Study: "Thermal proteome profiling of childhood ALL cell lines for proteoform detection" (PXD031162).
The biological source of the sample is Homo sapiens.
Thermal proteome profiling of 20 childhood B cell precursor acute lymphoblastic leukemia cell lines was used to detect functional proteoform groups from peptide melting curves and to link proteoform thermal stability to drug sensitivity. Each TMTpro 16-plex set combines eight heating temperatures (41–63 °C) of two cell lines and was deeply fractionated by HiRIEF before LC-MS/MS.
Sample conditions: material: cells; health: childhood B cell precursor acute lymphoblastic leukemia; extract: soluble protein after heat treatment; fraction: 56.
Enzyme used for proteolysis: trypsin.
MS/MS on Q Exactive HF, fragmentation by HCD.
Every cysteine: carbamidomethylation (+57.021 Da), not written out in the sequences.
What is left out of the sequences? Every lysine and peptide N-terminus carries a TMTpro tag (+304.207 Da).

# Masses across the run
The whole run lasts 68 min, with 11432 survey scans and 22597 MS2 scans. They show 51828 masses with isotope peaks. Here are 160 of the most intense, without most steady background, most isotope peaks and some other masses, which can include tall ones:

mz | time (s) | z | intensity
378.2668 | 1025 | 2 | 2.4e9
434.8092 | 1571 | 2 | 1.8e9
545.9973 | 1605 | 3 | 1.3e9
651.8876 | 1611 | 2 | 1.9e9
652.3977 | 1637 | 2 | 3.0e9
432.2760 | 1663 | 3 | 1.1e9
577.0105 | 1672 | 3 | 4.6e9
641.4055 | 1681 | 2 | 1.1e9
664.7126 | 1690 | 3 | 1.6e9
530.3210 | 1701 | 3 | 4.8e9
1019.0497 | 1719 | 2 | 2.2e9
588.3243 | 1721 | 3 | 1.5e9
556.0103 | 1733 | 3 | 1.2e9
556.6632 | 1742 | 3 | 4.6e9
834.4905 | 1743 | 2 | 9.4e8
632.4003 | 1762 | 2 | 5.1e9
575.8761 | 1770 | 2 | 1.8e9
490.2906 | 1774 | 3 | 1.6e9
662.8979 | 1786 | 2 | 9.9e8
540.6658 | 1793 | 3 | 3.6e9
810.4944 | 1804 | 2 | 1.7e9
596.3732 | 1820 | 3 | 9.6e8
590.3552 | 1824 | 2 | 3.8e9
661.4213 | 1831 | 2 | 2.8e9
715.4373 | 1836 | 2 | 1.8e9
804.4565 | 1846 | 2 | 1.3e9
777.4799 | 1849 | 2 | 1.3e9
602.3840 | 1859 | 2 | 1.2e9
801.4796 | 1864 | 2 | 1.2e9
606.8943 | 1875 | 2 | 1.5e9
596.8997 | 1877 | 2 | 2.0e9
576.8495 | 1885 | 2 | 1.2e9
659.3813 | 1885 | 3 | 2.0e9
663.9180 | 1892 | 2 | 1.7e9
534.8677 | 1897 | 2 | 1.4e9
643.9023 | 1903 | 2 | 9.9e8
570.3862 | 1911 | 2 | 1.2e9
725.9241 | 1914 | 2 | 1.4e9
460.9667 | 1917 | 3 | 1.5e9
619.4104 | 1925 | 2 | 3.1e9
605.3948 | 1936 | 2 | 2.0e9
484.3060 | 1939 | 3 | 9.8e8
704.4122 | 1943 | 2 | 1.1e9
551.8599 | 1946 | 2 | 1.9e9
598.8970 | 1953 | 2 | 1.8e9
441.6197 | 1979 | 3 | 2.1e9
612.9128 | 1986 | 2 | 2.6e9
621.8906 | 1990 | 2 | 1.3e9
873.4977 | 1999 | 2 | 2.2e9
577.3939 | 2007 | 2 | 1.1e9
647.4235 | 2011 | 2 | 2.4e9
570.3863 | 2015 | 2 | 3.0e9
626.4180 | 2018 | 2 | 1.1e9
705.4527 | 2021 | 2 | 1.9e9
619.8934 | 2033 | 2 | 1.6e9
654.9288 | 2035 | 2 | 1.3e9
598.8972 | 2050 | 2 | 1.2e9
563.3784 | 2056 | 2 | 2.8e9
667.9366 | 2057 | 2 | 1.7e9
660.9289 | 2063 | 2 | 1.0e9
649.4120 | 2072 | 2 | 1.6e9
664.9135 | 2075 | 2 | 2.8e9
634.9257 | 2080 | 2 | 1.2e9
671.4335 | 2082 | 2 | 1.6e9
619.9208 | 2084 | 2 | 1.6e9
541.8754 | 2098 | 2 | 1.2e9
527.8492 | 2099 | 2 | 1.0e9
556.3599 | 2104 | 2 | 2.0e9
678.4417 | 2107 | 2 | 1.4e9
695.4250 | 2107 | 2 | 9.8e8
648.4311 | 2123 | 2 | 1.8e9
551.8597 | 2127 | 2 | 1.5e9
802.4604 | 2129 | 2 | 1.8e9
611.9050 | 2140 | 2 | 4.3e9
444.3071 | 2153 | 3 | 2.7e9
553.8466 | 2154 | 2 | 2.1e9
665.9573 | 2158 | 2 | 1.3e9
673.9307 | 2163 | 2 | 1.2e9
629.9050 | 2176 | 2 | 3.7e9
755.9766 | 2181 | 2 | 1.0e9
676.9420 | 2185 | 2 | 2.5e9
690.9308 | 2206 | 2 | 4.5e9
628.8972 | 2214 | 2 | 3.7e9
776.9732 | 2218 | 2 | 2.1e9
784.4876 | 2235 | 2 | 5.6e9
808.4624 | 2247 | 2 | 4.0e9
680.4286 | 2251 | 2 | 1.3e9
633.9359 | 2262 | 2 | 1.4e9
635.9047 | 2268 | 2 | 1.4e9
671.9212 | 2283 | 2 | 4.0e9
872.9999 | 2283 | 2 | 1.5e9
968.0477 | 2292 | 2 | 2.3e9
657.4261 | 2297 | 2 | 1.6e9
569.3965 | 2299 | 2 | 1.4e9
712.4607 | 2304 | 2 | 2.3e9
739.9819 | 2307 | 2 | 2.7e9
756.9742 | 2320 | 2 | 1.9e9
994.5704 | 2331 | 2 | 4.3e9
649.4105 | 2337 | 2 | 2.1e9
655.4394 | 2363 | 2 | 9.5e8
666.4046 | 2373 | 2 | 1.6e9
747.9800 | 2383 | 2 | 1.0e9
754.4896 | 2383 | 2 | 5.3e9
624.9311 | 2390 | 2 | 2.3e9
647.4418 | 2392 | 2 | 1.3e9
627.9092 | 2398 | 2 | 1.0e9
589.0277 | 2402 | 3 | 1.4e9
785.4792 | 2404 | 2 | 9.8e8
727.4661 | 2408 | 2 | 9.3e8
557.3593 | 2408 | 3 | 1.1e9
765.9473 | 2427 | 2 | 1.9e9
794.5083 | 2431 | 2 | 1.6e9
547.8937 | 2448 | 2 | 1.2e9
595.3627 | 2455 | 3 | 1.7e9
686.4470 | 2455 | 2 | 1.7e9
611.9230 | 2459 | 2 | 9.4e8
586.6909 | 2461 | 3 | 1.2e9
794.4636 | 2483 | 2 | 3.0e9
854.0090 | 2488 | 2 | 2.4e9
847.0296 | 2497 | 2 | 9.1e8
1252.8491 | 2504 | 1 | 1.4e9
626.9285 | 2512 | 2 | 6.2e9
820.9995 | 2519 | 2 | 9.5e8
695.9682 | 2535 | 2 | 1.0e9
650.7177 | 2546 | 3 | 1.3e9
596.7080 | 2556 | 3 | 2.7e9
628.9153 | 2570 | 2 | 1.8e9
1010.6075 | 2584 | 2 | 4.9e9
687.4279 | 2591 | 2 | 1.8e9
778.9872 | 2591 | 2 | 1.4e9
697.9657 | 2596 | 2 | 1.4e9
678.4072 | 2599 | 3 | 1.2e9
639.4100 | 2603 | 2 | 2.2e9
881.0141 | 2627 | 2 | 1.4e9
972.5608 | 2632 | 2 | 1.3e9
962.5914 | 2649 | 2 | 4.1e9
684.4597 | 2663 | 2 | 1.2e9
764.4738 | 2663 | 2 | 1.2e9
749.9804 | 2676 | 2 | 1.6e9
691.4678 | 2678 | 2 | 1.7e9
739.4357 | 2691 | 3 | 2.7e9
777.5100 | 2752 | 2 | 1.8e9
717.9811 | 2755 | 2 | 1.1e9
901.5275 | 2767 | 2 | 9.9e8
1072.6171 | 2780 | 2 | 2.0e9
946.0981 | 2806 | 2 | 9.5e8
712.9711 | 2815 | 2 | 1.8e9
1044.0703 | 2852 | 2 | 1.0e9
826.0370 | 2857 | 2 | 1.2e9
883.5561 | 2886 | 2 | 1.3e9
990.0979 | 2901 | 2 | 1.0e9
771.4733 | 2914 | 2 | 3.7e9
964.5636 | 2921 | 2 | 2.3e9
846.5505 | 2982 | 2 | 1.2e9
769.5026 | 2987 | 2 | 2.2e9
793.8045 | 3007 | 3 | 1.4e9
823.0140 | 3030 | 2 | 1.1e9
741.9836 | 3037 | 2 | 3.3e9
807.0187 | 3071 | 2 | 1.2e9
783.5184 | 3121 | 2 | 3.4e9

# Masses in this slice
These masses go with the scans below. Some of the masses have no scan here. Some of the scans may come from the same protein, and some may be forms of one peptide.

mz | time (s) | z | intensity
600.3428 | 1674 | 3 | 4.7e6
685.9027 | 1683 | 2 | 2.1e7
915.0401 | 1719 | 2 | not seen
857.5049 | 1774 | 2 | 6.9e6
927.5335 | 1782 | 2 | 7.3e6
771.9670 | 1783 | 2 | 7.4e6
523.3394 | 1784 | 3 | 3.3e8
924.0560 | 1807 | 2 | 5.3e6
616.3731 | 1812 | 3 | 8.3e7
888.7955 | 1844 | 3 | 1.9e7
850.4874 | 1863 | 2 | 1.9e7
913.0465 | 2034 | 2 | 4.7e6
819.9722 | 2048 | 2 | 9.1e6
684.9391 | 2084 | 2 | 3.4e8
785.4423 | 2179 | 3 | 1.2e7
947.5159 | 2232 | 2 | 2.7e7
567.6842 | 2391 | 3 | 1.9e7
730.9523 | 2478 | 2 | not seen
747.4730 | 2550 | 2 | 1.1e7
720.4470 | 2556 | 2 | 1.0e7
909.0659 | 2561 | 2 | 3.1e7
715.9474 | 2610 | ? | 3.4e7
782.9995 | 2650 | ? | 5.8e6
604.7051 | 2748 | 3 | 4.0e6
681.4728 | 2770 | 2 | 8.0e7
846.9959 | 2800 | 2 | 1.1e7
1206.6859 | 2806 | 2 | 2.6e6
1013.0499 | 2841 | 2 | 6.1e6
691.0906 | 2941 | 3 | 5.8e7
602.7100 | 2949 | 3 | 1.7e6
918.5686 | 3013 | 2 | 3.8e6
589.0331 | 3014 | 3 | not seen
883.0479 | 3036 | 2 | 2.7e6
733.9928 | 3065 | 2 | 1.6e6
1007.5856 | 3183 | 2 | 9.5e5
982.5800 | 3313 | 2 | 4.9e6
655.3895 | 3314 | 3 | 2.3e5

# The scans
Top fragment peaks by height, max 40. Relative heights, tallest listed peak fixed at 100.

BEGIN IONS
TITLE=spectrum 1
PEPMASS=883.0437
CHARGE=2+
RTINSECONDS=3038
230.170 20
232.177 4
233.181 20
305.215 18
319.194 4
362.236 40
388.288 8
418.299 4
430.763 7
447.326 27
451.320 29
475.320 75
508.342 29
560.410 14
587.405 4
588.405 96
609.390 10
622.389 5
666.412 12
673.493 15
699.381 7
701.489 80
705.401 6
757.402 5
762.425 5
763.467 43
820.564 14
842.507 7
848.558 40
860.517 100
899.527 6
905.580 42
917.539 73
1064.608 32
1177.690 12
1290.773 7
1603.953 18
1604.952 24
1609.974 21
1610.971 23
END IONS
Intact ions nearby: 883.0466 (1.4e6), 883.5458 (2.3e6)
Annotated peaks: 860.517 -> y(6); 588.405 -> b(3); 701.489 -> b(4); 475.320 -> b(2); 917.539 -> y(7); 763.467 -> y(5); 905.580 -> b(6); 362.236 -> b(1); 848.558 -> b(5); 1064.608 -> y(8); 508.342 -> y(2); 451.320 -> y(1); 447.326 -> a(2); 305.215 -> tag ion; 673.493 -> a(4); 560.410 -> a(3); 820.564 -> a(5); 1177.690 -> y(9); 666.412 -> y(4); 609.390 -> y(3); 430.763 -> y(6)^2; 842.507 -> y(6)-18; 1290.773 -> y(10); 899.527 -> y(7)-18
Peptide: GILLFGPPGTGK
Est. probability: 99%
Alternatives: -
From: Vacuolar protein sorting-associated protein 4B (VPS4B, O75351) (or a close relative)

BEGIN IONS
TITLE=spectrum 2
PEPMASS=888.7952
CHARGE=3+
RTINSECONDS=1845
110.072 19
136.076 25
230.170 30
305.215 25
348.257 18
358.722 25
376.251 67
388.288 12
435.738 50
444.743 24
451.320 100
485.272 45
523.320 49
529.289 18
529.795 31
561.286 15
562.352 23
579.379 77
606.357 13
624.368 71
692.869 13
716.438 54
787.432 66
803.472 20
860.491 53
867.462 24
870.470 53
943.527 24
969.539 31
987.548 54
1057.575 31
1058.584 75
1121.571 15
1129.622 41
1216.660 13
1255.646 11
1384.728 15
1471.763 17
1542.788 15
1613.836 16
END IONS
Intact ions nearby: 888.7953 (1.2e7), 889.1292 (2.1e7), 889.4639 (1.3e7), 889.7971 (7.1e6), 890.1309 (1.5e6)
Annotated peaks: 451.320 -> y(1); 579.379 -> y(2); 1058.584 -> b(7); 624.368 -> b(3); 376.251 -> b(1); 787.432 -> b(4); 716.438 -> y(3); 987.548 -> b(6); 870.470 -> b(5)-18; 860.491 -> y(5); 523.320 -> b(2); 1129.622 -> b(8); 969.539 -> b(6)-18; 1057.575 -> y(7)-64; 136.076 -> Imm-Y; 358.722 -> y(3)^2; 305.215 -> tag ion; 867.462 -> p-64^3; 943.527 -> y(6)-64; 562.352 -> y(2)-17; 803.472 -> y(4); 110.072 -> Imm-H; 529.289 -> y(7)-64^2; 348.257 -> a(1); 1471.763 -> y(13)-64; 1613.836 -> y(15)-64; 1384.728 -> y(12)-64; 1542.788 -> y(14)-64; 561.286 -> y(7)^2; 1121.571 -> y(7); 1216.660 -> b(9); 606.357 -> b(3)-18
Peptide: AFTYTVAASGGGGVNM(ox)GSHQK
Est. probability: 99%
Alternatives: -
From: Gamma-adducin (ADD3, Q9UEY8)

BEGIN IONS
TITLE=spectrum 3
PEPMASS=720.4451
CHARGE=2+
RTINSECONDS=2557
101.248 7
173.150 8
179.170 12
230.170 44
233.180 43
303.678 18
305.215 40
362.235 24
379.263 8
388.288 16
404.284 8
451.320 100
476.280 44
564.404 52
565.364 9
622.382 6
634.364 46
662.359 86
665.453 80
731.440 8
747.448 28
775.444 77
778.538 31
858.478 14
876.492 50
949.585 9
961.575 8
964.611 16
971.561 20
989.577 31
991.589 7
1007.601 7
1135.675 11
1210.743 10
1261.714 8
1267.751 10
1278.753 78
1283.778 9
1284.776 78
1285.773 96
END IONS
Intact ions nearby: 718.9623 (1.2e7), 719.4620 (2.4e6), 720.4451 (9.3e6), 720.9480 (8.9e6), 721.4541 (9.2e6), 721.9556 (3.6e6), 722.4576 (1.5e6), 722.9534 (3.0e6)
Annotated peaks: 451.320 -> y(1); 662.359 -> b(3); 665.453 -> y(3); 775.444 -> b(4); 564.404 -> y(2); 876.492 -> b(5); 634.364 -> a(3); 476.280 -> b(2); 305.215 -> tag ion; 778.538 -> y(4); 989.577 -> b(6); 747.448 -> a(4); 362.235 -> b(1); 971.561 -> b(6)-18; 964.611 -> y(5); 858.478 -> b(5)-18; 961.575 -> a(6)
Peptide: GNWITLK
Est. probability: 99%
Alternatives: -
From: Girdin (CCDC88A, Q3V6T2)

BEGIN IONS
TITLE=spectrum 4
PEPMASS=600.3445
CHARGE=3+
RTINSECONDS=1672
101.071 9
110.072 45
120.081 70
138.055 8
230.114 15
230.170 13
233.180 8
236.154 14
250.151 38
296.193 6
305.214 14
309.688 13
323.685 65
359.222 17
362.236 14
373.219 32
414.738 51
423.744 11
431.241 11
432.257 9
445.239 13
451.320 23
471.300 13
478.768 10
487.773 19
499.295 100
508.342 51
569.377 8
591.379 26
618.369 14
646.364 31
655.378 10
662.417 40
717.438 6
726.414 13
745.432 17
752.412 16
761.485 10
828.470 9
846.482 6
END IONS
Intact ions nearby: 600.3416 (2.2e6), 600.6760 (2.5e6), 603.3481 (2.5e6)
Annotated peaks: 499.295 -> b(2); 120.081 -> Imm-F; 323.685 -> b(3)^2; 508.342 -> y(2); 414.738 -> b(5)-18^2; 110.072 -> Imm-H; 662.417 -> y(4)-64; 250.151 -> b(2)^2; 373.219 -> b(4)^2; 646.364 -> b(3); 591.379 -> y(3)-64; 451.320 -> y(1); 487.773 -> b(6)^2; 745.432 -> b(4); 230.114 -> internal TQ; 618.369 -> a(3); 362.236 -> b(1); 305.214 -> tag ion; 471.300 -> a(2); 726.414 -> y(4); 423.744 -> b(5)^2; 478.768 -> b(6)-18^2; 655.378 -> y(3); 761.485 -> y(5)-64; 828.470 -> b(5)-18; 101.071 -> Imm-Q; 846.482 -> b(5); 717.438 -> a(4)
Peptide: GHFVTQVAM(ox)GK
Est. probability: 99%
Alternatives: -
From: E3 ubiquitin-protein ligase MYCBP2 (MYCBP2, O75592)

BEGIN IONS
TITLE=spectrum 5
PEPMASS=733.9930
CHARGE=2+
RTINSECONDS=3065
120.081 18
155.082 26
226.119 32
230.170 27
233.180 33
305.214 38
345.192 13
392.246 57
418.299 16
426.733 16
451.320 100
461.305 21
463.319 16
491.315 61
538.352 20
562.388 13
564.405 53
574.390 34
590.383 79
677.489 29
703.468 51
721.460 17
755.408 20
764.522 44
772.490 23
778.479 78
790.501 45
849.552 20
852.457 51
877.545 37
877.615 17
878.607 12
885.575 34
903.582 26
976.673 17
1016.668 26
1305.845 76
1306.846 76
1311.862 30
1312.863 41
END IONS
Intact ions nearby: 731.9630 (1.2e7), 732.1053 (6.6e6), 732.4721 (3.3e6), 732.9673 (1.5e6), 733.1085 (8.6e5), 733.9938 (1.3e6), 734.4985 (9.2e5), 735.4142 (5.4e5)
Annotated peaks: 451.320 -> y(1); 590.383 -> b(3); 491.315 -> b(2); 392.246 -> b(1); 564.405 -> y(2); 703.468 -> b(4); 790.501 -> b(5); 764.522 -> y(4); 305.214 -> tag ion; 885.575 -> b(6)-18; 677.489 -> y(3); 903.582 -> b(6); 1016.668 -> b(7); 772.490 -> b(5)-18; 976.673 -> y(6); 463.319 -> a(2); 562.388 -> a(3)
Peptide: SVVLSLLK
Est. probability: 99%
Alternatives: -
From: Centromere/kinetochore protein zw10 homolog (ZW10, O43264)

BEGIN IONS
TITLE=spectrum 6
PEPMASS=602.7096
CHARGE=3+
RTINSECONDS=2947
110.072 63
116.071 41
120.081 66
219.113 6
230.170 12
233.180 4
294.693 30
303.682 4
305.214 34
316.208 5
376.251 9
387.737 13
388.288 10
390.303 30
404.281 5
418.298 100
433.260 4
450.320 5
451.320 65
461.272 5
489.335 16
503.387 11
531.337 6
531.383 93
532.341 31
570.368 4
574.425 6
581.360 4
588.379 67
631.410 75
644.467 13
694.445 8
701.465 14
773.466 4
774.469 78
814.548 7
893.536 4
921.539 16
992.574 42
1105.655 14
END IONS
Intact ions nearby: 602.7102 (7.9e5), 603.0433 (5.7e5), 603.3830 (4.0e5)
Annotated peaks: 418.298 -> b(1); 774.469 -> b(4); 631.410 -> b(3); 588.379 -> y(2); 120.081 -> Imm-F; 451.320 -> y(1); 110.072 -> Imm-H; 992.574 -> b(6); 305.214 -> tag ion; 532.341 -> b(2); 390.303 -> a(1); 294.693 -> y(2)^2; 921.539 -> b(5); 1105.655 -> b(7); 701.465 -> y(3); 814.548 -> y(4); 219.113 -> internal FA; 570.368 -> y(2)-18
Peptide: LNVE(me)FALIHK
Est. probability: 90%
Alternatives: -
From: Ribose-phosphate pyrophosphokinase 2 (PRPS2, P11908)

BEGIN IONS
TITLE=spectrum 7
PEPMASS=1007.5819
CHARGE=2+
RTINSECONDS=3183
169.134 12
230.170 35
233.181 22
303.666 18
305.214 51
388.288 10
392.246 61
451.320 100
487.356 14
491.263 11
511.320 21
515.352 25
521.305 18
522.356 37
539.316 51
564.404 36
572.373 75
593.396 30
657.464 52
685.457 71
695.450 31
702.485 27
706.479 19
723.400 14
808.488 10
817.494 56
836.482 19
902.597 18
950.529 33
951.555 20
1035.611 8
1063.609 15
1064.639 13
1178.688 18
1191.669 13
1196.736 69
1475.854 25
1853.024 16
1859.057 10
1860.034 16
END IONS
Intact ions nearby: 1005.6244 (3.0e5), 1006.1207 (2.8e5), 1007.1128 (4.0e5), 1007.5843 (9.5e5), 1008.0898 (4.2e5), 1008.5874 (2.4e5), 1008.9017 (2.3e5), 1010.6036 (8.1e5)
Annotated peaks: 451.320 -> y(1); 392.246 -> b(1); 539.316 -> b(2); 305.214 -> tag ion; 564.404 -> y(2); 950.529 -> b(6); 695.450 -> y(3); 1475.854 -> y(10); 511.320 -> a(2); 951.555 -> y(5); 836.482 -> b(5); 1178.688 -> y(7); 521.305 -> b(2)-18; 1063.609 -> b(7); 723.400 -> b(4); 1191.669 -> b(8); 1064.639 -> y(6); 808.488 -> a(5); 1035.611 -> a(7)
Peptide: SFPSINLQQMLK
Est. probability: 99%
Alternatives: -
From: Protein O-glucosyltransferase 3 (POGLUT3, Q7Z4H8)

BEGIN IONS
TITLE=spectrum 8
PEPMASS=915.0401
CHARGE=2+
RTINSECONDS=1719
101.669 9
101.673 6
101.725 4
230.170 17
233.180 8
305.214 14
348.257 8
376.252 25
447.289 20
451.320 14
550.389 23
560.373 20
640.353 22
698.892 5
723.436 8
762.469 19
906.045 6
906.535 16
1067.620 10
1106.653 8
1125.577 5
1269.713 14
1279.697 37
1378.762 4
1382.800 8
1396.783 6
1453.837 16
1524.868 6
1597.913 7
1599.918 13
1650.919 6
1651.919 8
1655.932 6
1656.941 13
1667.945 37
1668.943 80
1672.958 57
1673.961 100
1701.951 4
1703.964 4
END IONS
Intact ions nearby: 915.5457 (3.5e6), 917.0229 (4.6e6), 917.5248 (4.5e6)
Annotated peaks: 1279.697 -> b(9); 376.252 -> b(1); 550.389 -> y(2); 640.353 -> b(9)^2; 447.289 -> b(2); 560.373 -> b(3); 762.469 -> y(4); 906.535 -> p-17^2; 1453.837 -> y(10); 305.214 -> tag ion; 1269.713 -> y(8); 451.320 -> y(1); 1067.620 -> b(7); 723.436 -> b(4); 1382.800 -> y(9); 348.257 -> a(1); 1106.653 -> y(7); 906.045 -> p-18^2; 1378.762 -> b(10)
Peptide: AAIYSTRPDVK
Est. probability: 99%
Alternatives: -
From: Gamma-adducin (ADD3, Q9UEY8)

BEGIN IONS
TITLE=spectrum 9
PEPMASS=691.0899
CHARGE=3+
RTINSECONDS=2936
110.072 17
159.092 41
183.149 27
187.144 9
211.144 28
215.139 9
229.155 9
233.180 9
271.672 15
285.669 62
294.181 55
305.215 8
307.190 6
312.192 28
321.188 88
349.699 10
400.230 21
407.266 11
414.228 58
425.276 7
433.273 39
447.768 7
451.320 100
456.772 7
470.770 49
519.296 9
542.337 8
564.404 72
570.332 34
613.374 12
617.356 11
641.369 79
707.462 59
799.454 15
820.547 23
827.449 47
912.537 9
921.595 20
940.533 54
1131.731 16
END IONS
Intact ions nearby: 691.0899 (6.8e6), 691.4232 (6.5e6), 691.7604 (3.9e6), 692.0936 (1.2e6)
Annotated peaks: 451.320 -> y(1); 321.188 -> b(3)^2; 641.369 -> b(3); 564.404 -> y(2); 285.669 -> b(2)^2; 707.462 -> y(3); 414.228 -> b(4)^2; 294.181 -> internal PLT-18; 940.533 -> b(5); 470.770 -> b(5)^2; 827.449 -> b(4); 159.092 -> Imm-W; 433.273 -> b(1); 570.332 -> b(2); 312.192 -> internal PLT; 211.144 -> internal LP; 183.149 -> internal LP-28; 820.547 -> y(4); 921.595 -> y(5); 110.072 -> Imm-H; 1131.731 -> y(7); 799.454 -> a(4); 613.374 -> a(3); 617.356 -> b(8)-18^2; 519.296 -> b(6)^2; 215.139 -> internal LT; 187.144 -> internal LT-28; 912.537 -> a(5); 542.337 -> a(2); 305.215 -> tag ion; 425.276 -> internal LPLT
Peptide: QHAWLPLTIE(me)IK
Est. probability: 90%
Alternatives: -
From: T-cell leukemia/lymphoma protein 1A (TCL1A, P56279)

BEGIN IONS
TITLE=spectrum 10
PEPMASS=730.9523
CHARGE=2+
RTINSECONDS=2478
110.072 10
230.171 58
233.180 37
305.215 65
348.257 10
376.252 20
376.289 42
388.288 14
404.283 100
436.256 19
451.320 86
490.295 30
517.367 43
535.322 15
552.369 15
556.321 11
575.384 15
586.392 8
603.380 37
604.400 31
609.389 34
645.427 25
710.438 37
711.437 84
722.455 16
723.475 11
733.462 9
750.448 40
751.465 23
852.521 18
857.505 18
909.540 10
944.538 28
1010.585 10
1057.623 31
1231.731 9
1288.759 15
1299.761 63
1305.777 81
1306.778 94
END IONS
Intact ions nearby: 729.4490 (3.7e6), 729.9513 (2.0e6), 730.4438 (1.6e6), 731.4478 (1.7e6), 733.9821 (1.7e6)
Annotated peaks: 404.283 -> b(1); 451.320 -> y(1); 305.215 -> tag ion; 517.367 -> b(2); 376.289 -> a(1); 710.438 -> y(4); 609.389 -> y(3); 1057.623 -> y(7); 604.400 -> b(3); 944.538 -> y(6); 751.465 -> b(4); 857.505 -> y(5); 852.521 -> b(5); 552.369 -> y(2); 723.475 -> a(4); 1010.585 -> b(7); 909.540 -> b(6); 733.462 -> b(4)-18; 586.392 -> b(3)-18
Peptide: VLSFTGTK
Est. probability: 99%
Alternatives: -
From: ATP-dependent RNA helicase DHX8 (DHX8, Q14562)

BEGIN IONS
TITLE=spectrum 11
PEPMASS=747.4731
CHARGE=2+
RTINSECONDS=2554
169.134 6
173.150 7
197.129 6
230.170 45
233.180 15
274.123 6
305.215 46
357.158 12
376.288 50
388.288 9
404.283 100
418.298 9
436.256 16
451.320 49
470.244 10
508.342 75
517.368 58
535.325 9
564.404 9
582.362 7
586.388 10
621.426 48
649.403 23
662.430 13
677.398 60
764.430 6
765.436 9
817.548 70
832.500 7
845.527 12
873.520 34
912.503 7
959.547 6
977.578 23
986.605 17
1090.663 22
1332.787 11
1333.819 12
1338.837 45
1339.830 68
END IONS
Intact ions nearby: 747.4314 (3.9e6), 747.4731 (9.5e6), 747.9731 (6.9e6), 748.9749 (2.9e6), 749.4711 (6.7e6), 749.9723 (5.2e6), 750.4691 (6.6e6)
Annotated peaks: 404.283 -> b(1); 508.342 -> y(2); 817.548 -> y(5); 677.398 -> b(3); 517.368 -> b(2); 376.288 -> a(1); 451.320 -> y(1); 621.426 -> y(3); 305.215 -> tag ion; 873.520 -> b(5); 977.578 -> y(6); 649.403 -> a(3); 1090.663 -> y(7); 986.605 -> b(6); 845.527 -> a(5); 357.158 -> internal CPV; 470.244 -> internal LCPV; 197.129 -> internal PV; 169.134 -> internal PV-28; 274.123 -> internal LC
Peptide: VLCPVIGK
Est. probability: 99%
Alternatives: -
From: Probable bifunctional dTTP/UTP pyrophosphatase/methyltransferase protein (ASMTL, O95671)

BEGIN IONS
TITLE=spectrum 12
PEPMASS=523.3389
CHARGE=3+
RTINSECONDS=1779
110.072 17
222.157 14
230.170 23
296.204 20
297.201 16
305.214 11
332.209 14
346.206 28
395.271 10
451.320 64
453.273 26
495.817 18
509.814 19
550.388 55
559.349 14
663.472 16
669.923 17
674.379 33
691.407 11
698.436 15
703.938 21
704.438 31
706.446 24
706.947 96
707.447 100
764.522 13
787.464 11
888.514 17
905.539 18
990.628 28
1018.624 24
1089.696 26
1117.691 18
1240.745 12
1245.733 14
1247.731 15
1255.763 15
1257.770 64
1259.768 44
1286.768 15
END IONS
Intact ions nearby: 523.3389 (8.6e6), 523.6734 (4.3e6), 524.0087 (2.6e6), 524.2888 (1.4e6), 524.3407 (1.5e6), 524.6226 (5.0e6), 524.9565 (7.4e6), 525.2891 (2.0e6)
Annotated peaks: nothing assigned
Peptide: no peptide assigned

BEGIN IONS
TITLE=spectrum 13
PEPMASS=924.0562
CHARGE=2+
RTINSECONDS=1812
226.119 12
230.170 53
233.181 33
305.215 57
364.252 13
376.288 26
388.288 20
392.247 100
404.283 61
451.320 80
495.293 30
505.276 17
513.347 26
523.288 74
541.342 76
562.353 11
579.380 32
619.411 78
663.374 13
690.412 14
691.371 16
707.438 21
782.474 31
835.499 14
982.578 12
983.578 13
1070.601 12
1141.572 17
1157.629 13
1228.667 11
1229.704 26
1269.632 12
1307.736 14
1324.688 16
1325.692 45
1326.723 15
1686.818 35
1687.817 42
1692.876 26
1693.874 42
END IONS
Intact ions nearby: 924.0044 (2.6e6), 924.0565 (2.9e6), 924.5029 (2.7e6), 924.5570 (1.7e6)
Annotated peaks: 451.320 -> y(1); 619.411 -> y(3); 541.342 -> b(2); 404.283 -> b(1); 305.215 -> tag ion; 782.474 -> y(4); 376.288 -> a(1); 513.347 -> a(2); 1307.736 -> b(9)-18
Peptide: VHPQVTVYPAK
Est. probability: 99%
Alternatives: -
From: HLA class II histocompatibility antigen, DR beta 3 chain (HLA-DRB3, P79483)

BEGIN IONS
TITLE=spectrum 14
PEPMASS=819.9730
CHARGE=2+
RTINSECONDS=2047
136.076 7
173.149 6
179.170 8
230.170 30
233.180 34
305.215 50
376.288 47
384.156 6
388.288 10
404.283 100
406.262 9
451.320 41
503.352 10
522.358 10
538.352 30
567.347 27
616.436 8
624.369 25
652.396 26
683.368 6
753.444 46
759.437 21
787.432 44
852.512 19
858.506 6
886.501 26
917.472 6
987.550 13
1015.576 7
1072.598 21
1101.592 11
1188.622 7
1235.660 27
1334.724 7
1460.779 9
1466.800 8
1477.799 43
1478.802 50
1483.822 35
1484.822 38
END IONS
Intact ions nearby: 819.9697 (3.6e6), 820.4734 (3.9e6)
Annotated peaks: 404.283 -> b(1); 305.215 -> tag ion; 376.288 -> a(1); 753.444 -> y(4); 787.432 -> b(4); 451.320 -> y(1); 538.352 -> y(2); 1235.660 -> y(8); 567.347 -> b(2); 652.396 -> y(3); 886.501 -> b(5); 624.369 -> b(3); 1072.598 -> y(7); 759.437 -> a(4); 852.512 -> y(5); 987.550 -> b(6); 1101.592 -> b(7); 1015.576 -> y(6); 1188.622 -> b(8); 136.076 -> Imm-Y; 858.506 -> a(5); 384.156 -> internal YGY
Peptide: VYGYVTNSK
Est. probability: 99%
Alternatives: -
From: Trafficking protein particle complex subunit 2-like protein (TRAPPC2L, Q9UL33)

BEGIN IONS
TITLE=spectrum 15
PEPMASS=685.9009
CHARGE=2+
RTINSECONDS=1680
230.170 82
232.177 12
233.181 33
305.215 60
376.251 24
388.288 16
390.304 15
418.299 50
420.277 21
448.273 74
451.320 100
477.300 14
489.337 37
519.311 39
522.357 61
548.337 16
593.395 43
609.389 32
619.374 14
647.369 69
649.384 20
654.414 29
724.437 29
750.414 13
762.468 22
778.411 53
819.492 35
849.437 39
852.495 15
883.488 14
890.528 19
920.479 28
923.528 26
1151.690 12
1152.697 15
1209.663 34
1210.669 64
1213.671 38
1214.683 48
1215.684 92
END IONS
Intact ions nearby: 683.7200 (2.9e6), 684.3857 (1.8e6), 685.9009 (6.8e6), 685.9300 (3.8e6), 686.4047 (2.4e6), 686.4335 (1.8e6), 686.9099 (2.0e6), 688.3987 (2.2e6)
Annotated peaks: 451.320 -> y(1); 448.273 -> b(1); 647.369 -> b(3); 522.357 -> y(2); 305.215 -> tag ion; 778.411 -> b(4); 593.395 -> y(3); 519.311 -> b(2); 724.437 -> y(4); 920.479 -> b(6); 923.528 -> y(6); 420.277 -> a(1); 852.495 -> y(5); 619.374 -> a(3); 750.414 -> a(4)
Peptide: E(me)AQMAAK
Est. probability: 90%
Alternatives: -
From: Stathmin (STMN1, P16949)

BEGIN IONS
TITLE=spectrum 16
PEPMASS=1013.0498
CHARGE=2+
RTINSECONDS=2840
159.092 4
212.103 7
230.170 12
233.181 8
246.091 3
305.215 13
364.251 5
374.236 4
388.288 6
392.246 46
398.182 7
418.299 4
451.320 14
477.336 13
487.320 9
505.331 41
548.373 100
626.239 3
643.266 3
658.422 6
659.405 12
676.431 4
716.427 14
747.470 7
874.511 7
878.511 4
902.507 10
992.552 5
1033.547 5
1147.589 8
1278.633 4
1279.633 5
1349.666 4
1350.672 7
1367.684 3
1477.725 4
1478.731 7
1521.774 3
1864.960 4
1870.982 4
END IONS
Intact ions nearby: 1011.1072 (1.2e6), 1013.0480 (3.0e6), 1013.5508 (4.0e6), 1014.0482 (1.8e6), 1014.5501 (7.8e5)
Annotated peaks: 548.373 -> y(2); 392.246 -> b(1); 505.331 -> b(2); 716.427 -> b(4); 451.320 -> y(1); 305.215 -> tag ion; 477.336 -> a(2); 659.405 -> y(3)-17; 902.507 -> b(5); 487.320 -> b(2)-18; 1147.589 -> b(7); 1350.672 -> b(9) isotope; 398.182 -> internal PNW; 874.511 -> a(5); 212.103 -> internal PN; 747.470 -> y(4); 658.422 -> y(3)-18; 1033.547 -> b(6); 364.251 -> a(1); 992.552 -> y(6); 1279.633 -> b(8) isotope; 1349.666 -> b(9); 1278.633 -> b(8); 878.511 -> y(5); 676.431 -> y(3); 1477.725 -> b(10); 159.092 -> Imm-W; 643.266 -> internal PNWMN; 246.091 -> internal MN
Peptide: SLPNWMNMAQPK
Est. probability: 99%
Alternatives: -
From: Exocyst complex component 4 (EXOC4, Q96A65)

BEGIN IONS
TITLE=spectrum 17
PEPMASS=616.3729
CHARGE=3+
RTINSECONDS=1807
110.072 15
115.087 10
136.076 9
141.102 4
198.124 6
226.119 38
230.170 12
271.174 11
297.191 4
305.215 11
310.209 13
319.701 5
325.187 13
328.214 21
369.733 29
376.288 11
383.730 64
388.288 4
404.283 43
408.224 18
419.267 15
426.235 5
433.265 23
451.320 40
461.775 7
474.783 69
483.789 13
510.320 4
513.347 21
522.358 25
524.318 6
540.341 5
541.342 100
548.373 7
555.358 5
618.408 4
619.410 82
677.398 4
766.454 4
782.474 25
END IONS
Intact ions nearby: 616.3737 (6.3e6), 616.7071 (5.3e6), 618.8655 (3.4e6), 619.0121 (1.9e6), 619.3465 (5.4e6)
The same neutral mass as scan 13, in a different charge state and at about the same time. Shared peaks include that scan's b(1), b(2), y(1), y(3) and y(4).
Annotated peaks: 541.342 -> b(2); 619.410 -> y(3); 474.783 -> b(6)-18^2; 383.730 -> b(4)^2; 404.283 -> b(1); 451.320 -> y(1); 226.119 -> internal PQ; 522.358 -> y(2); 782.474 -> y(4); 433.265 -> b(5)^2; 513.347 -> a(2); 110.072 -> Imm-H; 310.209 -> y(3)^2; 483.789 -> b(6)^2; 325.187 -> internal PQV; 376.288 -> a(1); 271.174 -> b(2)^2; 305.215 -> tag ion; 136.076 -> Imm-Y; 524.318 -> b(7)-18^2; 198.124 -> internal PQ-28; 426.235 -> internal PQVT; 319.701 -> b(3)^2; 766.454 -> b(4)
Peptide: VHPQVTVYPAK
Est. probability: 99%
Alternatives: -
From: HLA class II histocompatibility antigen, DR beta 3 chain (HLA-DRB3, P79483)

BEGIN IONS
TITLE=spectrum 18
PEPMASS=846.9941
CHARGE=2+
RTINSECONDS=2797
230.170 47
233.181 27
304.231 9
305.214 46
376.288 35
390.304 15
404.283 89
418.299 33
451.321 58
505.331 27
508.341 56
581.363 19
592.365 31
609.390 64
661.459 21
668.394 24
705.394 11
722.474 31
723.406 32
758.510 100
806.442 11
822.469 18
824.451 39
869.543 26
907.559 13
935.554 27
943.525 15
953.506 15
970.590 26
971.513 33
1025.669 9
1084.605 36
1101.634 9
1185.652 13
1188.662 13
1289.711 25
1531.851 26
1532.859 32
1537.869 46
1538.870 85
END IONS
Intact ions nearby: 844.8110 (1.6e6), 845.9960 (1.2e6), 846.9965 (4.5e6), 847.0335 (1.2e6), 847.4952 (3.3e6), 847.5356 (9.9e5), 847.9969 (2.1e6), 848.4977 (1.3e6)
Annotated peaks: 404.283 -> b(1); 609.390 -> y(3); 451.321 -> y(1); 508.341 -> y(2); 305.214 -> tag ion; 824.451 -> b(5); 1084.605 -> b(7); 376.288 -> a(1); 971.513 -> b(6); 723.406 -> b(4); 722.474 -> y(4); 592.365 -> b(3); 505.331 -> b(2); 869.543 -> y(5); 970.590 -> y(6); 1289.711 -> y(9); 953.506 -> b(6)-18; 943.525 -> a(6); 1185.652 -> b(8); 1188.662 -> y(8); 705.394 -> b(4)-18; 806.442 -> b(5)-18; 1101.634 -> y(7)
Peptide: VTSMTFLTGK
Est. probability: 99%
Alternatives: -
From: E3 ubiquitin-protein ligase MYCBP2 (MYCBP2, O75592)

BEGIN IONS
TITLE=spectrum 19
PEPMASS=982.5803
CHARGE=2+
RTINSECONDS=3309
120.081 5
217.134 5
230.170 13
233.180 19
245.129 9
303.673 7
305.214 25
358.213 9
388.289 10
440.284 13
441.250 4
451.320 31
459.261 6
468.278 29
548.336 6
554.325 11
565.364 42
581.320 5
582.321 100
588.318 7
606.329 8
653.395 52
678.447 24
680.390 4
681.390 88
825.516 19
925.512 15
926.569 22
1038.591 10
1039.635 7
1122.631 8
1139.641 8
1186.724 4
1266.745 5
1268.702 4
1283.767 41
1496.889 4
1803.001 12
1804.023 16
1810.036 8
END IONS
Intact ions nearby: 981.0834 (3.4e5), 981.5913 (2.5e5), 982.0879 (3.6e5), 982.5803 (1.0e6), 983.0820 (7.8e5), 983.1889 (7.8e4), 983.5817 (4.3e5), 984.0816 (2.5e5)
Annotated peaks: 582.321 -> b(2); 681.390 -> b(3); 653.395 -> a(3); 565.364 -> y(2); 1283.767 -> y(8); 451.320 -> y(1); 468.278 -> b(1); 305.214 -> tag ion; 678.447 -> y(3); 926.569 -> y(5); 825.516 -> y(4); 925.512 -> b(5); 440.284 -> a(1); 554.325 -> a(2); 1038.591 -> b(6); 245.129 -> internal PF; 358.213 -> internal PFL; 606.329 -> internal PFLTF; 1139.641 -> b(7); 548.336 -> y(2)-17; 459.261 -> internal PFLT; 217.134 -> internal PF-28; 120.081 -> Imm-F; 1266.745 -> y(8)-17; 1496.889 -> y(10); 1186.724 -> y(7); 1268.702 -> b(8)-18
Peptide: YNVPFLTFINK
Est. probability: 99%
Alternatives: -
From: Elongation factor G, mitochondrial (GFM1, Q96RP9)

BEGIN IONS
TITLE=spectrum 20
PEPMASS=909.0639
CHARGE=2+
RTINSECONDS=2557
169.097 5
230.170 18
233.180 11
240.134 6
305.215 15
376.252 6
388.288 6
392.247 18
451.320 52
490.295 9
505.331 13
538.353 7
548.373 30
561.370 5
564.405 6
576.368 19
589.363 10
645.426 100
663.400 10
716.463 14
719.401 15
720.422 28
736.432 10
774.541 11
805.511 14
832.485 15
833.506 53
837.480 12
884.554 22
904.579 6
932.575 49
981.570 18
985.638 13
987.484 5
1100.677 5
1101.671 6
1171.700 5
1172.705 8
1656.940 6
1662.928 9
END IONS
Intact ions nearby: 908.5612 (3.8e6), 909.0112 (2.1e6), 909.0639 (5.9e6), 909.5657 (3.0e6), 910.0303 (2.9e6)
Annotated peaks: 451.320 -> y(1); 305.215 -> tag ion; 719.401 -> b(4); 832.485 -> b(5); 985.638 -> y(6); 774.541 -> y(4); 490.295 -> b(2); 564.405 -> y(2)
Peptide: GQTQIPNPLLK
Est. probability: 99%
Alternatives: -
From: Transcription termination factor 4, mitochondrial (MTERF4, Q7Z6M4)

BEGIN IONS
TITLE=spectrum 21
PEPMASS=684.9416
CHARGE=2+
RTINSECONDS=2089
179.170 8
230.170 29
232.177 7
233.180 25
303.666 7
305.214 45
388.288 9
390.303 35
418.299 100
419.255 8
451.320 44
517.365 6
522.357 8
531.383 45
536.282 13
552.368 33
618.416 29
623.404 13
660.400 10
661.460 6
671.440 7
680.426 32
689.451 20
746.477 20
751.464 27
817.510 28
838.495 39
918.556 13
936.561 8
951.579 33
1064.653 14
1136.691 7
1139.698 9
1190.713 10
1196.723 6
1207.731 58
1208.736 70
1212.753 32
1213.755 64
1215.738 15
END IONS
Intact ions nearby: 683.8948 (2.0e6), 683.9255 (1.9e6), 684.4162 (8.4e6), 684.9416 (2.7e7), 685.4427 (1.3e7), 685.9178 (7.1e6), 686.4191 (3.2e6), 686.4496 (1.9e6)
Annotated peaks: 418.299 -> b(1); 531.383 -> b(2); 305.214 -> tag ion; 451.320 -> y(1); 838.495 -> y(6); 390.303 -> a(1); 552.368 -> y(2); 951.579 -> y(7); 680.426 -> y(4); 618.416 -> b(3); 817.510 -> b(6); 751.464 -> y(5); 746.477 -> b(5); 689.451 -> b(4); 918.556 -> b(7); 623.404 -> y(3); 671.440 -> b(4)-18; 661.460 -> a(4)
Peptide: LLSAGATK
Est. probability: 99%
Alternatives: -
From: Ribose-phosphate pyrophosphokinase 2 (PRPS2, P11908)

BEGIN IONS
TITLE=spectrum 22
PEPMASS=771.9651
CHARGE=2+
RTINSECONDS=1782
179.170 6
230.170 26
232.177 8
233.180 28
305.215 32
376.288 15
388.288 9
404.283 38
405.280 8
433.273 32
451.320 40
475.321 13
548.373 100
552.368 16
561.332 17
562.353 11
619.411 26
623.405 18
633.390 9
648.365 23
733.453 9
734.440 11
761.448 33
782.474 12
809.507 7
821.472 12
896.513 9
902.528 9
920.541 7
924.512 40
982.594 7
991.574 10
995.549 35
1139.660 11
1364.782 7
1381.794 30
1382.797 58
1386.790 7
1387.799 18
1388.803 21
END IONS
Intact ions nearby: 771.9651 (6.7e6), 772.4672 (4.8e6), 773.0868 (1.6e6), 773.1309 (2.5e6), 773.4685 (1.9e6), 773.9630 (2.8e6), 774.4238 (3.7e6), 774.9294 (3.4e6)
Annotated peaks: 548.373 -> y(2); 924.512 -> b(5); 451.320 -> y(1); 995.549 -> b(6); 761.448 -> b(4); 433.273 -> b(1); 305.215 -> tag ion; 619.411 -> y(3); 648.365 -> b(3); 561.332 -> b(2); 782.474 -> y(4); 733.453 -> a(4); 896.513 -> a(5); 405.280 -> a(1); 982.594 -> y(6)
Peptide: QQSLYAPK
Est. probability: 90%
Alternatives: -
From: Mediator of RNA polymerase II transcription subunit 26 (MED26, O95402)

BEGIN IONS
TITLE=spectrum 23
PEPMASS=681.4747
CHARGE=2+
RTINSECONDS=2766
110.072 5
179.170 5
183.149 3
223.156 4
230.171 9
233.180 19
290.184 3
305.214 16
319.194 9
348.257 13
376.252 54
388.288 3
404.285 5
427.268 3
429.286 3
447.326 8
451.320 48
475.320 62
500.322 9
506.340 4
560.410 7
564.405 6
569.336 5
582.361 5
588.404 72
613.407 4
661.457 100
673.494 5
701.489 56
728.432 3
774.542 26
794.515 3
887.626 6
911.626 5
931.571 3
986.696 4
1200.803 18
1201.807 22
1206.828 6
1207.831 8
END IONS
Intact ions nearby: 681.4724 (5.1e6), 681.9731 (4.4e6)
Annotated peaks: 661.457 -> y(3); 588.404 -> b(3); 475.320 -> b(2); 701.489 -> b(4); 376.252 -> b(1); 451.320 -> y(1); 774.542 -> y(4); 305.214 -> tag ion; 348.257 -> a(1); 447.326 -> a(2); 560.410 -> a(3); 887.626 -> y(5); 564.405 -> y(2); 673.494 -> a(4); 911.626 -> b(6); 986.696 -> y(6)
Peptide: AVILPIK
Est. probability: 99%
Alternatives: -
From: Vacuolar protein sorting-associated protein 4B (VPS4B, O75351) (or a close relative)

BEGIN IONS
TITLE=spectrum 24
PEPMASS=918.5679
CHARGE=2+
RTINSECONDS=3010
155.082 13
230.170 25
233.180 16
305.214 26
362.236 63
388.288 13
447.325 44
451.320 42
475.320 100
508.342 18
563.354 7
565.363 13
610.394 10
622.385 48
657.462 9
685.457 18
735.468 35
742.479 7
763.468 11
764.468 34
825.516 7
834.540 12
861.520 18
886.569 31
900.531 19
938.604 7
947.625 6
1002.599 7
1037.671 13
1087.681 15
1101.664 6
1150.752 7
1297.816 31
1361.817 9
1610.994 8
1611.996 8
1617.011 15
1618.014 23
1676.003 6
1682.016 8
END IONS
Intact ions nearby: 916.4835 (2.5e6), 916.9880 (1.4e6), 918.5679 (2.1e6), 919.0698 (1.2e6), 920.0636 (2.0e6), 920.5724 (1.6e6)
Annotated peaks: 475.320 -> b(2); 362.236 -> b(1); 622.385 -> y(3); 447.325 -> a(2); 451.320 -> y(1); 735.468 -> y(4); 1297.816 -> y(10)-64; 886.569 -> p-64^2; 305.214 -> tag ion; 685.457 -> b(4); 1087.681 -> y(8)-64; 565.363 -> y(2); 1037.671 -> b(8)-64; 834.540 -> y(5); 1361.817 -> y(10); 657.462 -> a(4); 938.604 -> b(7)-64; 1150.752 -> b(9)-64; 825.516 -> b(6)-64; 742.479 -> b(5); 1002.599 -> b(7); 1101.664 -> b(8); 947.625 -> y(6)
Peptide: GIPIGM(ox)LVLGNK
Est. probability: 99%
Alternatives: -
From: E3 ubiquitin-protein ligase MYCBP2 (MYCBP2, O75592)

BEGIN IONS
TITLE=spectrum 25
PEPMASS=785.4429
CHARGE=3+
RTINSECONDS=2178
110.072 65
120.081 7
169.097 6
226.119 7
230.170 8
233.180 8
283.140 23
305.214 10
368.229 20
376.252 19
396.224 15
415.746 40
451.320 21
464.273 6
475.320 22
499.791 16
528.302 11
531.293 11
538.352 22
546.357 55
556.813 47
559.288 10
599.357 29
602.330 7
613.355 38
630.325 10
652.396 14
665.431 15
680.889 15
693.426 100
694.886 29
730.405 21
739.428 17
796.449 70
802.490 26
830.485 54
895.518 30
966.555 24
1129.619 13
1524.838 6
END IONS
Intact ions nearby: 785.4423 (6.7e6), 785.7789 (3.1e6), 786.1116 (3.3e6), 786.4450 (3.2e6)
Annotated peaks: 693.426 -> b(4); 796.449 -> y(5); 110.072 -> Imm-H; 546.357 -> b(3); 830.485 -> b(5); 556.813 -> b(9)^2; 415.746 -> b(5)^2; 613.355 -> b(10)^2; 895.518 -> y(6); 694.886 -> b(11)^2; 802.490 -> a(5); 966.555 -> y(7); 283.140 -> internal PAGG; 538.352 -> y(2); 475.320 -> b(2); 730.405 -> b(12)^2; 451.320 -> y(1); 376.252 -> b(1); 739.428 -> y(4); 499.791 -> b(7)^2; 396.224 -> internal PAGGL; 665.431 -> a(4); 652.396 -> y(3); 1129.619 -> y(8); 528.302 -> b(8)^2; 559.288 -> internal PAGGLY; 305.214 -> tag ion; 120.081 -> Imm-F; 226.119 -> internal PAG; 169.097 -> internal PA; 464.273 -> b(6)^2; 1524.838 -> y(13)
Peptide: AVAFHPAGGLYAVGSNSK
Est. probability: 99%
Alternatives: -
From: WD repeat-containing protein 47 (WDR47, O94967)

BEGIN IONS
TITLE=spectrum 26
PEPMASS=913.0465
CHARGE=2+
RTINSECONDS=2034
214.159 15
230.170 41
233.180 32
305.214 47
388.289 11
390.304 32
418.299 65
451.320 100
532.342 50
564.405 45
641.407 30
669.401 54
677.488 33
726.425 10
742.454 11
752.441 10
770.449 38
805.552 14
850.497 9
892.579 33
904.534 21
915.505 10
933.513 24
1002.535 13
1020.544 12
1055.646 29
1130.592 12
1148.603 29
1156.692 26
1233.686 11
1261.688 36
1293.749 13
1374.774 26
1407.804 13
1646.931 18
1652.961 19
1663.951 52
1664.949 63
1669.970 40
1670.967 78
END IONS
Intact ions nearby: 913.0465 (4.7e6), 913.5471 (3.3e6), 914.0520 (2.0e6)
Annotated peaks: 451.320 -> y(1); 418.299 -> b(1); 669.401 -> b(3); 532.342 -> b(2); 305.214 -> tag ion; 564.405 -> y(2); 770.449 -> b(4); 1261.688 -> b(8); 892.579 -> y(5); 677.488 -> y(3); 390.304 -> a(1); 641.407 -> a(3); 1148.603 -> b(7); 1055.646 -> y(6); 1374.774 -> b(9); 1156.692 -> y(7); 933.513 -> b(5); 904.534 -> p-17^2; 805.552 -> y(4); 1293.749 -> y(8); 1407.804 -> y(9); 1002.535 -> b(6)-18; 1130.592 -> b(7)-18; 1020.544 -> b(6); 1233.686 -> a(8); 742.454 -> a(4); 752.441 -> b(4)-18; 915.505 -> b(5)-18
Peptide: LNHTYSQLLK
Est. probability: 99%
Alternatives: -
From: Girdin (CCDC88A, Q3V6T2)

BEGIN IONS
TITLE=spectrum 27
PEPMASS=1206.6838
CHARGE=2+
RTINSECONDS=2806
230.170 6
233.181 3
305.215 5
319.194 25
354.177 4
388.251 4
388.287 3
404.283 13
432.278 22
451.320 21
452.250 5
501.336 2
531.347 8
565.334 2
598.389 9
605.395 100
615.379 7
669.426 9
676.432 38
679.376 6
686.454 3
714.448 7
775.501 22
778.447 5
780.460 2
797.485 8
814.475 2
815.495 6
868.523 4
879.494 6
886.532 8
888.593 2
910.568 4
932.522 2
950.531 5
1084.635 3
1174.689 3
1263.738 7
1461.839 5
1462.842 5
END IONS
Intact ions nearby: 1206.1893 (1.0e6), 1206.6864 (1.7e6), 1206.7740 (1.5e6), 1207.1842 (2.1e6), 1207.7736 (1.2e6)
Annotated peaks: 451.320 -> y(1); 669.426 -> y(3); 598.389 -> y(2); 797.485 -> y(4); 886.532 -> b(6)-64; 714.448 -> b(4)-64; 615.379 -> b(3)-64; 1263.738 -> y(8); 815.495 -> b(5)-64; 879.494 -> b(5); 679.376 -> b(3); 950.531 -> b(6); 305.215 -> tag ion; 778.447 -> b(4); 452.250 -> b(1); 1462.842 -> y(10) isotope; 1461.839 -> y(10); 910.568 -> y(5); 354.177 -> internal PQQ; 1084.635 -> b(8)-64; 932.522 -> b(6)-18; 780.460 -> y(4)-17; 501.336 -> b(2)-64; 565.334 -> b(2)
Peptide: M(ox)LNVTAPTPQQLQAFK selected as M+1
Est. probability: 99%
Alternatives: -
From: Serine/threonine-protein kinase B-raf (BRAF, P15056)

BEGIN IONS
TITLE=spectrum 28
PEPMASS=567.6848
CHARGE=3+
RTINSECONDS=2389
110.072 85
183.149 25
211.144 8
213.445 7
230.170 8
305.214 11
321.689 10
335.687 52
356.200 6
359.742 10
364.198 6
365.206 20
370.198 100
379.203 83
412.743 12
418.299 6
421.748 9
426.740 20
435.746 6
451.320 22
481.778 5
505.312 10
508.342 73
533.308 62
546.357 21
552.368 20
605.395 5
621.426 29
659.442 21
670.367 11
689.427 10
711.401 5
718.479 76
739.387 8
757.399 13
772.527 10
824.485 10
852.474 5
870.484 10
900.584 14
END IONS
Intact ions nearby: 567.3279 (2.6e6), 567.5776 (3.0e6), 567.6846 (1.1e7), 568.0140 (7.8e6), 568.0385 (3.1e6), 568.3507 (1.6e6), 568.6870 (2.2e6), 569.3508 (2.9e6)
Annotated peaks: nothing assigned
Peptide: no reliable match

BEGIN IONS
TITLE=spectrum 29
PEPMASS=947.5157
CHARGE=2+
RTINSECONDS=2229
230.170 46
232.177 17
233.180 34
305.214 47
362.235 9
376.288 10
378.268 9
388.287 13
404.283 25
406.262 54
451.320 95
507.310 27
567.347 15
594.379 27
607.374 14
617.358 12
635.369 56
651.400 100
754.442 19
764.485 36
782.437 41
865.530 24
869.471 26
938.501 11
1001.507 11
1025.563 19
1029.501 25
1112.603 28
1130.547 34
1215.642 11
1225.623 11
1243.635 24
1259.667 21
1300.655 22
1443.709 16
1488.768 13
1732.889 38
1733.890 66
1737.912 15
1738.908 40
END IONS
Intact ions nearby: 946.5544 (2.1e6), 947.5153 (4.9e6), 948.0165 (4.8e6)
Annotated peaks: 651.400 -> y(3); 451.320 -> y(1); 635.369 -> b(3); 406.262 -> b(1); 305.214 -> tag ion; 782.437 -> b(4); 764.485 -> y(4); 1130.547 -> b(7); 1112.603 -> y(7); 507.310 -> b(2); 594.379 -> y(2); 869.471 -> b(5); 1029.501 -> b(6); 865.530 -> y(5); 1243.635 -> b(8); 1300.655 -> b(9); 1259.667 -> y(8); 1025.563 -> y(6); 754.442 -> a(4); 1443.709 -> b(10); 607.374 -> a(3); 1488.768 -> y(10); 617.358 -> b(3)-18; 1001.507 -> a(6); 1215.642 -> a(8); 1225.623 -> b(8)-18; 378.268 -> a(1)
Peptide: TTQFSCTLGE(me)K
Est. probability: 90%
Alternatives: -
From: Fatty acid-binding protein 5 (FABP5, Q01469)

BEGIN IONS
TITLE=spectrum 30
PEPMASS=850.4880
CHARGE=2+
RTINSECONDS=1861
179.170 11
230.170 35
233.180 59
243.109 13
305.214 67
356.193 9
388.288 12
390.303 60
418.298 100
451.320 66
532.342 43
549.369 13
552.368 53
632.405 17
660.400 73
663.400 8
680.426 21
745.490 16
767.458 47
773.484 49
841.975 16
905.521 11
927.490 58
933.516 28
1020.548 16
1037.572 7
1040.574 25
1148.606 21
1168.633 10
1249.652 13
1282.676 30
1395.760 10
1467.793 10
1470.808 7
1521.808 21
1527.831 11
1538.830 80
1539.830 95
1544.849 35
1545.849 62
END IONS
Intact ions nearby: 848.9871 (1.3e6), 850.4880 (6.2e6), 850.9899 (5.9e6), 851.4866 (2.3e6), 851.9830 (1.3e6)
Annotated peaks: 418.298 -> b(1); 660.400 -> b(3); 305.214 -> tag ion; 451.320 -> y(1); 390.303 -> a(1); 927.490 -> y(5); 552.368 -> y(2); 773.484 -> b(4); 767.458 -> y(4); 532.342 -> b(2); 1282.676 -> y(8); 933.516 -> b(5); 1040.574 -> y(6); 680.426 -> y(3); 1148.606 -> b(7); 632.405 -> a(3); 745.490 -> a(4); 841.975 -> p-17^2; 1020.548 -> b(6); 1249.652 -> b(8); 243.109 -> internal NQ; 905.521 -> a(5); 1168.633 -> y(7); 356.193 -> internal NQL; 663.400 -> y(3)-17
Peptide: INQLCSQTK
Est. probability: 99%
Alternatives: -
From: Gamma-interferon-inducible protein 16 (IFI16, Q16666)

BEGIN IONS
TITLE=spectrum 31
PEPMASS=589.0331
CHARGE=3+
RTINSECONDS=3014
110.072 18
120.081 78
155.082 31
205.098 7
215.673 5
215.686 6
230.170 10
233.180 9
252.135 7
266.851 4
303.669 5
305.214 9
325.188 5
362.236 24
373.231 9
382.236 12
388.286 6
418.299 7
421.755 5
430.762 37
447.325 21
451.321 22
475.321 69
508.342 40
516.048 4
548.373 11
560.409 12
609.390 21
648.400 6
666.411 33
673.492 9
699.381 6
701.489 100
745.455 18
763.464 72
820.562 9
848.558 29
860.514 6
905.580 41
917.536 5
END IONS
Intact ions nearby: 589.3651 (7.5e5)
The same neutral mass as scan 1, in a different charge state and at about the same time. Recurring here: that scan's y(1), y(2), y(3), y(4), y(5), y(6), y(6)^2 and y(7).
Annotated peaks: 701.489 -> b(4); 120.081 -> Imm-F; 763.464 -> y(5); 475.321 -> b(2); 905.580 -> b(6); 508.342 -> y(2); 430.762 -> y(6)^2; 666.411 -> y(4); 155.082 -> internal GP; 848.558 -> b(5); 362.236 -> b(1); 451.321 -> y(1); 447.325 -> a(2); 609.390 -> y(3); 745.455 -> y(5)-18; 382.236 -> y(5)^2; 560.409 -> a(3); 673.492 -> a(4); 373.231 -> y(5)-18^2; 305.214 -> tag ion; 820.562 -> a(5); 205.098 -> internal FG; 252.135 -> internal GPP; 860.514 -> y(6); 648.400 -> y(4)-18; 917.536 -> y(7); 421.755 -> y(6)-18^2
Peptide: GILLFGPPGTGK
Est. probability: 99%
Alternatives: -
From: Vacuolar protein sorting-associated protein 4B (VPS4B, O75351) (or a close relative)

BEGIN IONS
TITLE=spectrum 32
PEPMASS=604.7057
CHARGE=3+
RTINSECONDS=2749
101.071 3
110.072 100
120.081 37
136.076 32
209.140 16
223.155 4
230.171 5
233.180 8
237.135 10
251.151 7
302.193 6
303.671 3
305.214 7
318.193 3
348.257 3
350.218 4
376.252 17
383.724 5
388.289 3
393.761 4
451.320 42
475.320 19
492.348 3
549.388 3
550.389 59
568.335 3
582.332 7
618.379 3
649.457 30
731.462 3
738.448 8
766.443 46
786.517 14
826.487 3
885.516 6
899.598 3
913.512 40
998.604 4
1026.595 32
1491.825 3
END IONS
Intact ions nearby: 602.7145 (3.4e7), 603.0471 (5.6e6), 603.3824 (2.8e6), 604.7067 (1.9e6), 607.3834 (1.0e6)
Annotated peaks: 110.072 -> Imm-H; 550.389 -> y(2); 766.443 -> b(4); 451.320 -> y(1); 913.512 -> b(5); 120.081 -> Imm-F; 136.076 -> Imm-Y; 1026.595 -> b(6); 649.457 -> y(3); 475.320 -> b(2); 376.252 -> b(1); 209.140 -> internal HV-28; 786.517 -> y(4); 237.135 -> internal HV; 738.448 -> a(4); 305.214 -> tag ion; 582.332 -> b(7)^2; 251.151 -> internal LH; 885.516 -> a(5); 223.155 -> internal LH-28; 350.218 -> internal LHV; 998.604 -> a(6); 393.761 -> y(4)^2; 899.598 -> y(5); 101.071 -> Imm-Q; 348.257 -> a(1)
Peptide: AVQYFLHVVK
Est. probability: 99%
Alternatives: -
From: Vacuolar protein sorting-associated protein 4B (VPS4B, O75351)

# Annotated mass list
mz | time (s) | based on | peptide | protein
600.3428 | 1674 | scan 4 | GHFVTQVAM(ox)GK | MYCBP2
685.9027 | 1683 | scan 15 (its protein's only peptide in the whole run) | E(me)AQMAAK | STMN1 (rests on one peptide)
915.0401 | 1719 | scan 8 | AAIYSTRPDVK | ADD3
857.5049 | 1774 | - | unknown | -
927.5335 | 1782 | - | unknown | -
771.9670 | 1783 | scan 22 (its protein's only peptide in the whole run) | QQSLYAPK | MED26 (rests on one peptide)
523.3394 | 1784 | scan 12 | unknown | -
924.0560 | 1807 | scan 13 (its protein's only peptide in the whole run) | VHPQVTVYPAK | HLA-DRB3 (rests on one peptide)
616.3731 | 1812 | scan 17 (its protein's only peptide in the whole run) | VHPQVTVYPAK | HLA-DRB3 (rests on one peptide)
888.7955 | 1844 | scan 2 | AFTYTVAASGGGGVNM(ox)GSHQK | ADD3
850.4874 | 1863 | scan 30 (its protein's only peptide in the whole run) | INQLCSQTK | IFI16 (rests on one peptide)
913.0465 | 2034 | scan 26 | LNHTYSQLLK | CCDC88A
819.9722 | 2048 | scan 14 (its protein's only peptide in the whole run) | VYGYVTNSK | TRAPPC2L (rests on one peptide)
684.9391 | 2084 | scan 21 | LLSAGATK | PRPS2
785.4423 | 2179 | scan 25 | AVAFHPAGGLYAVGSNSK | WDR47
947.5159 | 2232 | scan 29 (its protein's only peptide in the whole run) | TTQFSCTLGE(me)K | FABP5 (rests on one peptide)
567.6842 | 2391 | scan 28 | unknown | -
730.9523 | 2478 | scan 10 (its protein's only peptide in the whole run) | VLSFTGTK | DHX8 (rests on one peptide)
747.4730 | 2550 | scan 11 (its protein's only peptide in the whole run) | VLCPVIGK | ASMTL (rests on one peptide)
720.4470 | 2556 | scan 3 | GNWITLK | CCDC88A
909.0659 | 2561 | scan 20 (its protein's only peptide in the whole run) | GQTQIPNPLLK | MTERF4 (rests on one peptide)
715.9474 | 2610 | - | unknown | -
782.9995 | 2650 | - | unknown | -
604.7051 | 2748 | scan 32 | AVQYFLHVVK | VPS4B
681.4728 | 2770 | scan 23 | AVILPIK | VPS4B (or a close relative)
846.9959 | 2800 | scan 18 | VTSMTFLTGK | MYCBP2
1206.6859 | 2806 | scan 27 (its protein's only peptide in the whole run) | M(ox)LNVTAPTPQQLQAFK selected as M+1 | BRAF (rests on one peptide)
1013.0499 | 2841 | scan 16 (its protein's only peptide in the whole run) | SLPNWMNMAQPK | EXOC4 (rests on one peptide)
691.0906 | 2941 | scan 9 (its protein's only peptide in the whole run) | QHAWLPLTIE(me)IK | TCL1A (rests on one peptide)
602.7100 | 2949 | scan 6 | LNVE(me)FALIHK | PRPS2
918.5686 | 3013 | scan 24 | GIPIGM(ox)LVLGNK | MYCBP2
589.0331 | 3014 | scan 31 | GILLFGPPGTGK | VPS4B (or a close relative)
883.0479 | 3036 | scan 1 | GILLFGPPGTGK | VPS4B (or a close relative)
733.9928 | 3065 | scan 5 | SVVLSLLK | ZW10
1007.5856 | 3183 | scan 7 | SFPSINLQQMLK | POGLUT3
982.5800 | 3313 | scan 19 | YNVPFLTFINK | GFM1
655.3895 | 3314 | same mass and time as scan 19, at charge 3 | YNVPFLTFINK | GFM1

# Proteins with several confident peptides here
- Scans 1, 23, 31 and 32: 3 peptides of Vacuolar protein sorting-associated protein 4B (VPS4B, O75351). These scans cover residues 37-46, 149-155 and 169-180 of its 444 residues. 2 of the peptides could also come from a close relative.
- Scans 2 and 8: 2 peptides of Gamma-adducin (ADD3, Q9UEY8). These scans cover residues 217-227 and 343-363 of its 706 residues.
- Scans 3 and 26: 2 peptides of Girdin (CCDC88A, Q3V6T2). These scans cover residues 1250-1259 and 1393-1399 of its 1871 residues.
- Scans 4, 18 and 24: 3 peptides of E3 ubiquitin-protein ligase MYCBP2 (MYCBP2, O75592). These scans cover residues 680-690, 2611-2622 and 3809-3818 of its 4678 residues.
- Scans 6 and 21: 2 peptides of Ribose-phosphate pyrophosphokinase 2 (PRPS2, P11908). These scans cover residues 185-194 and 236-243 of its 318 residues.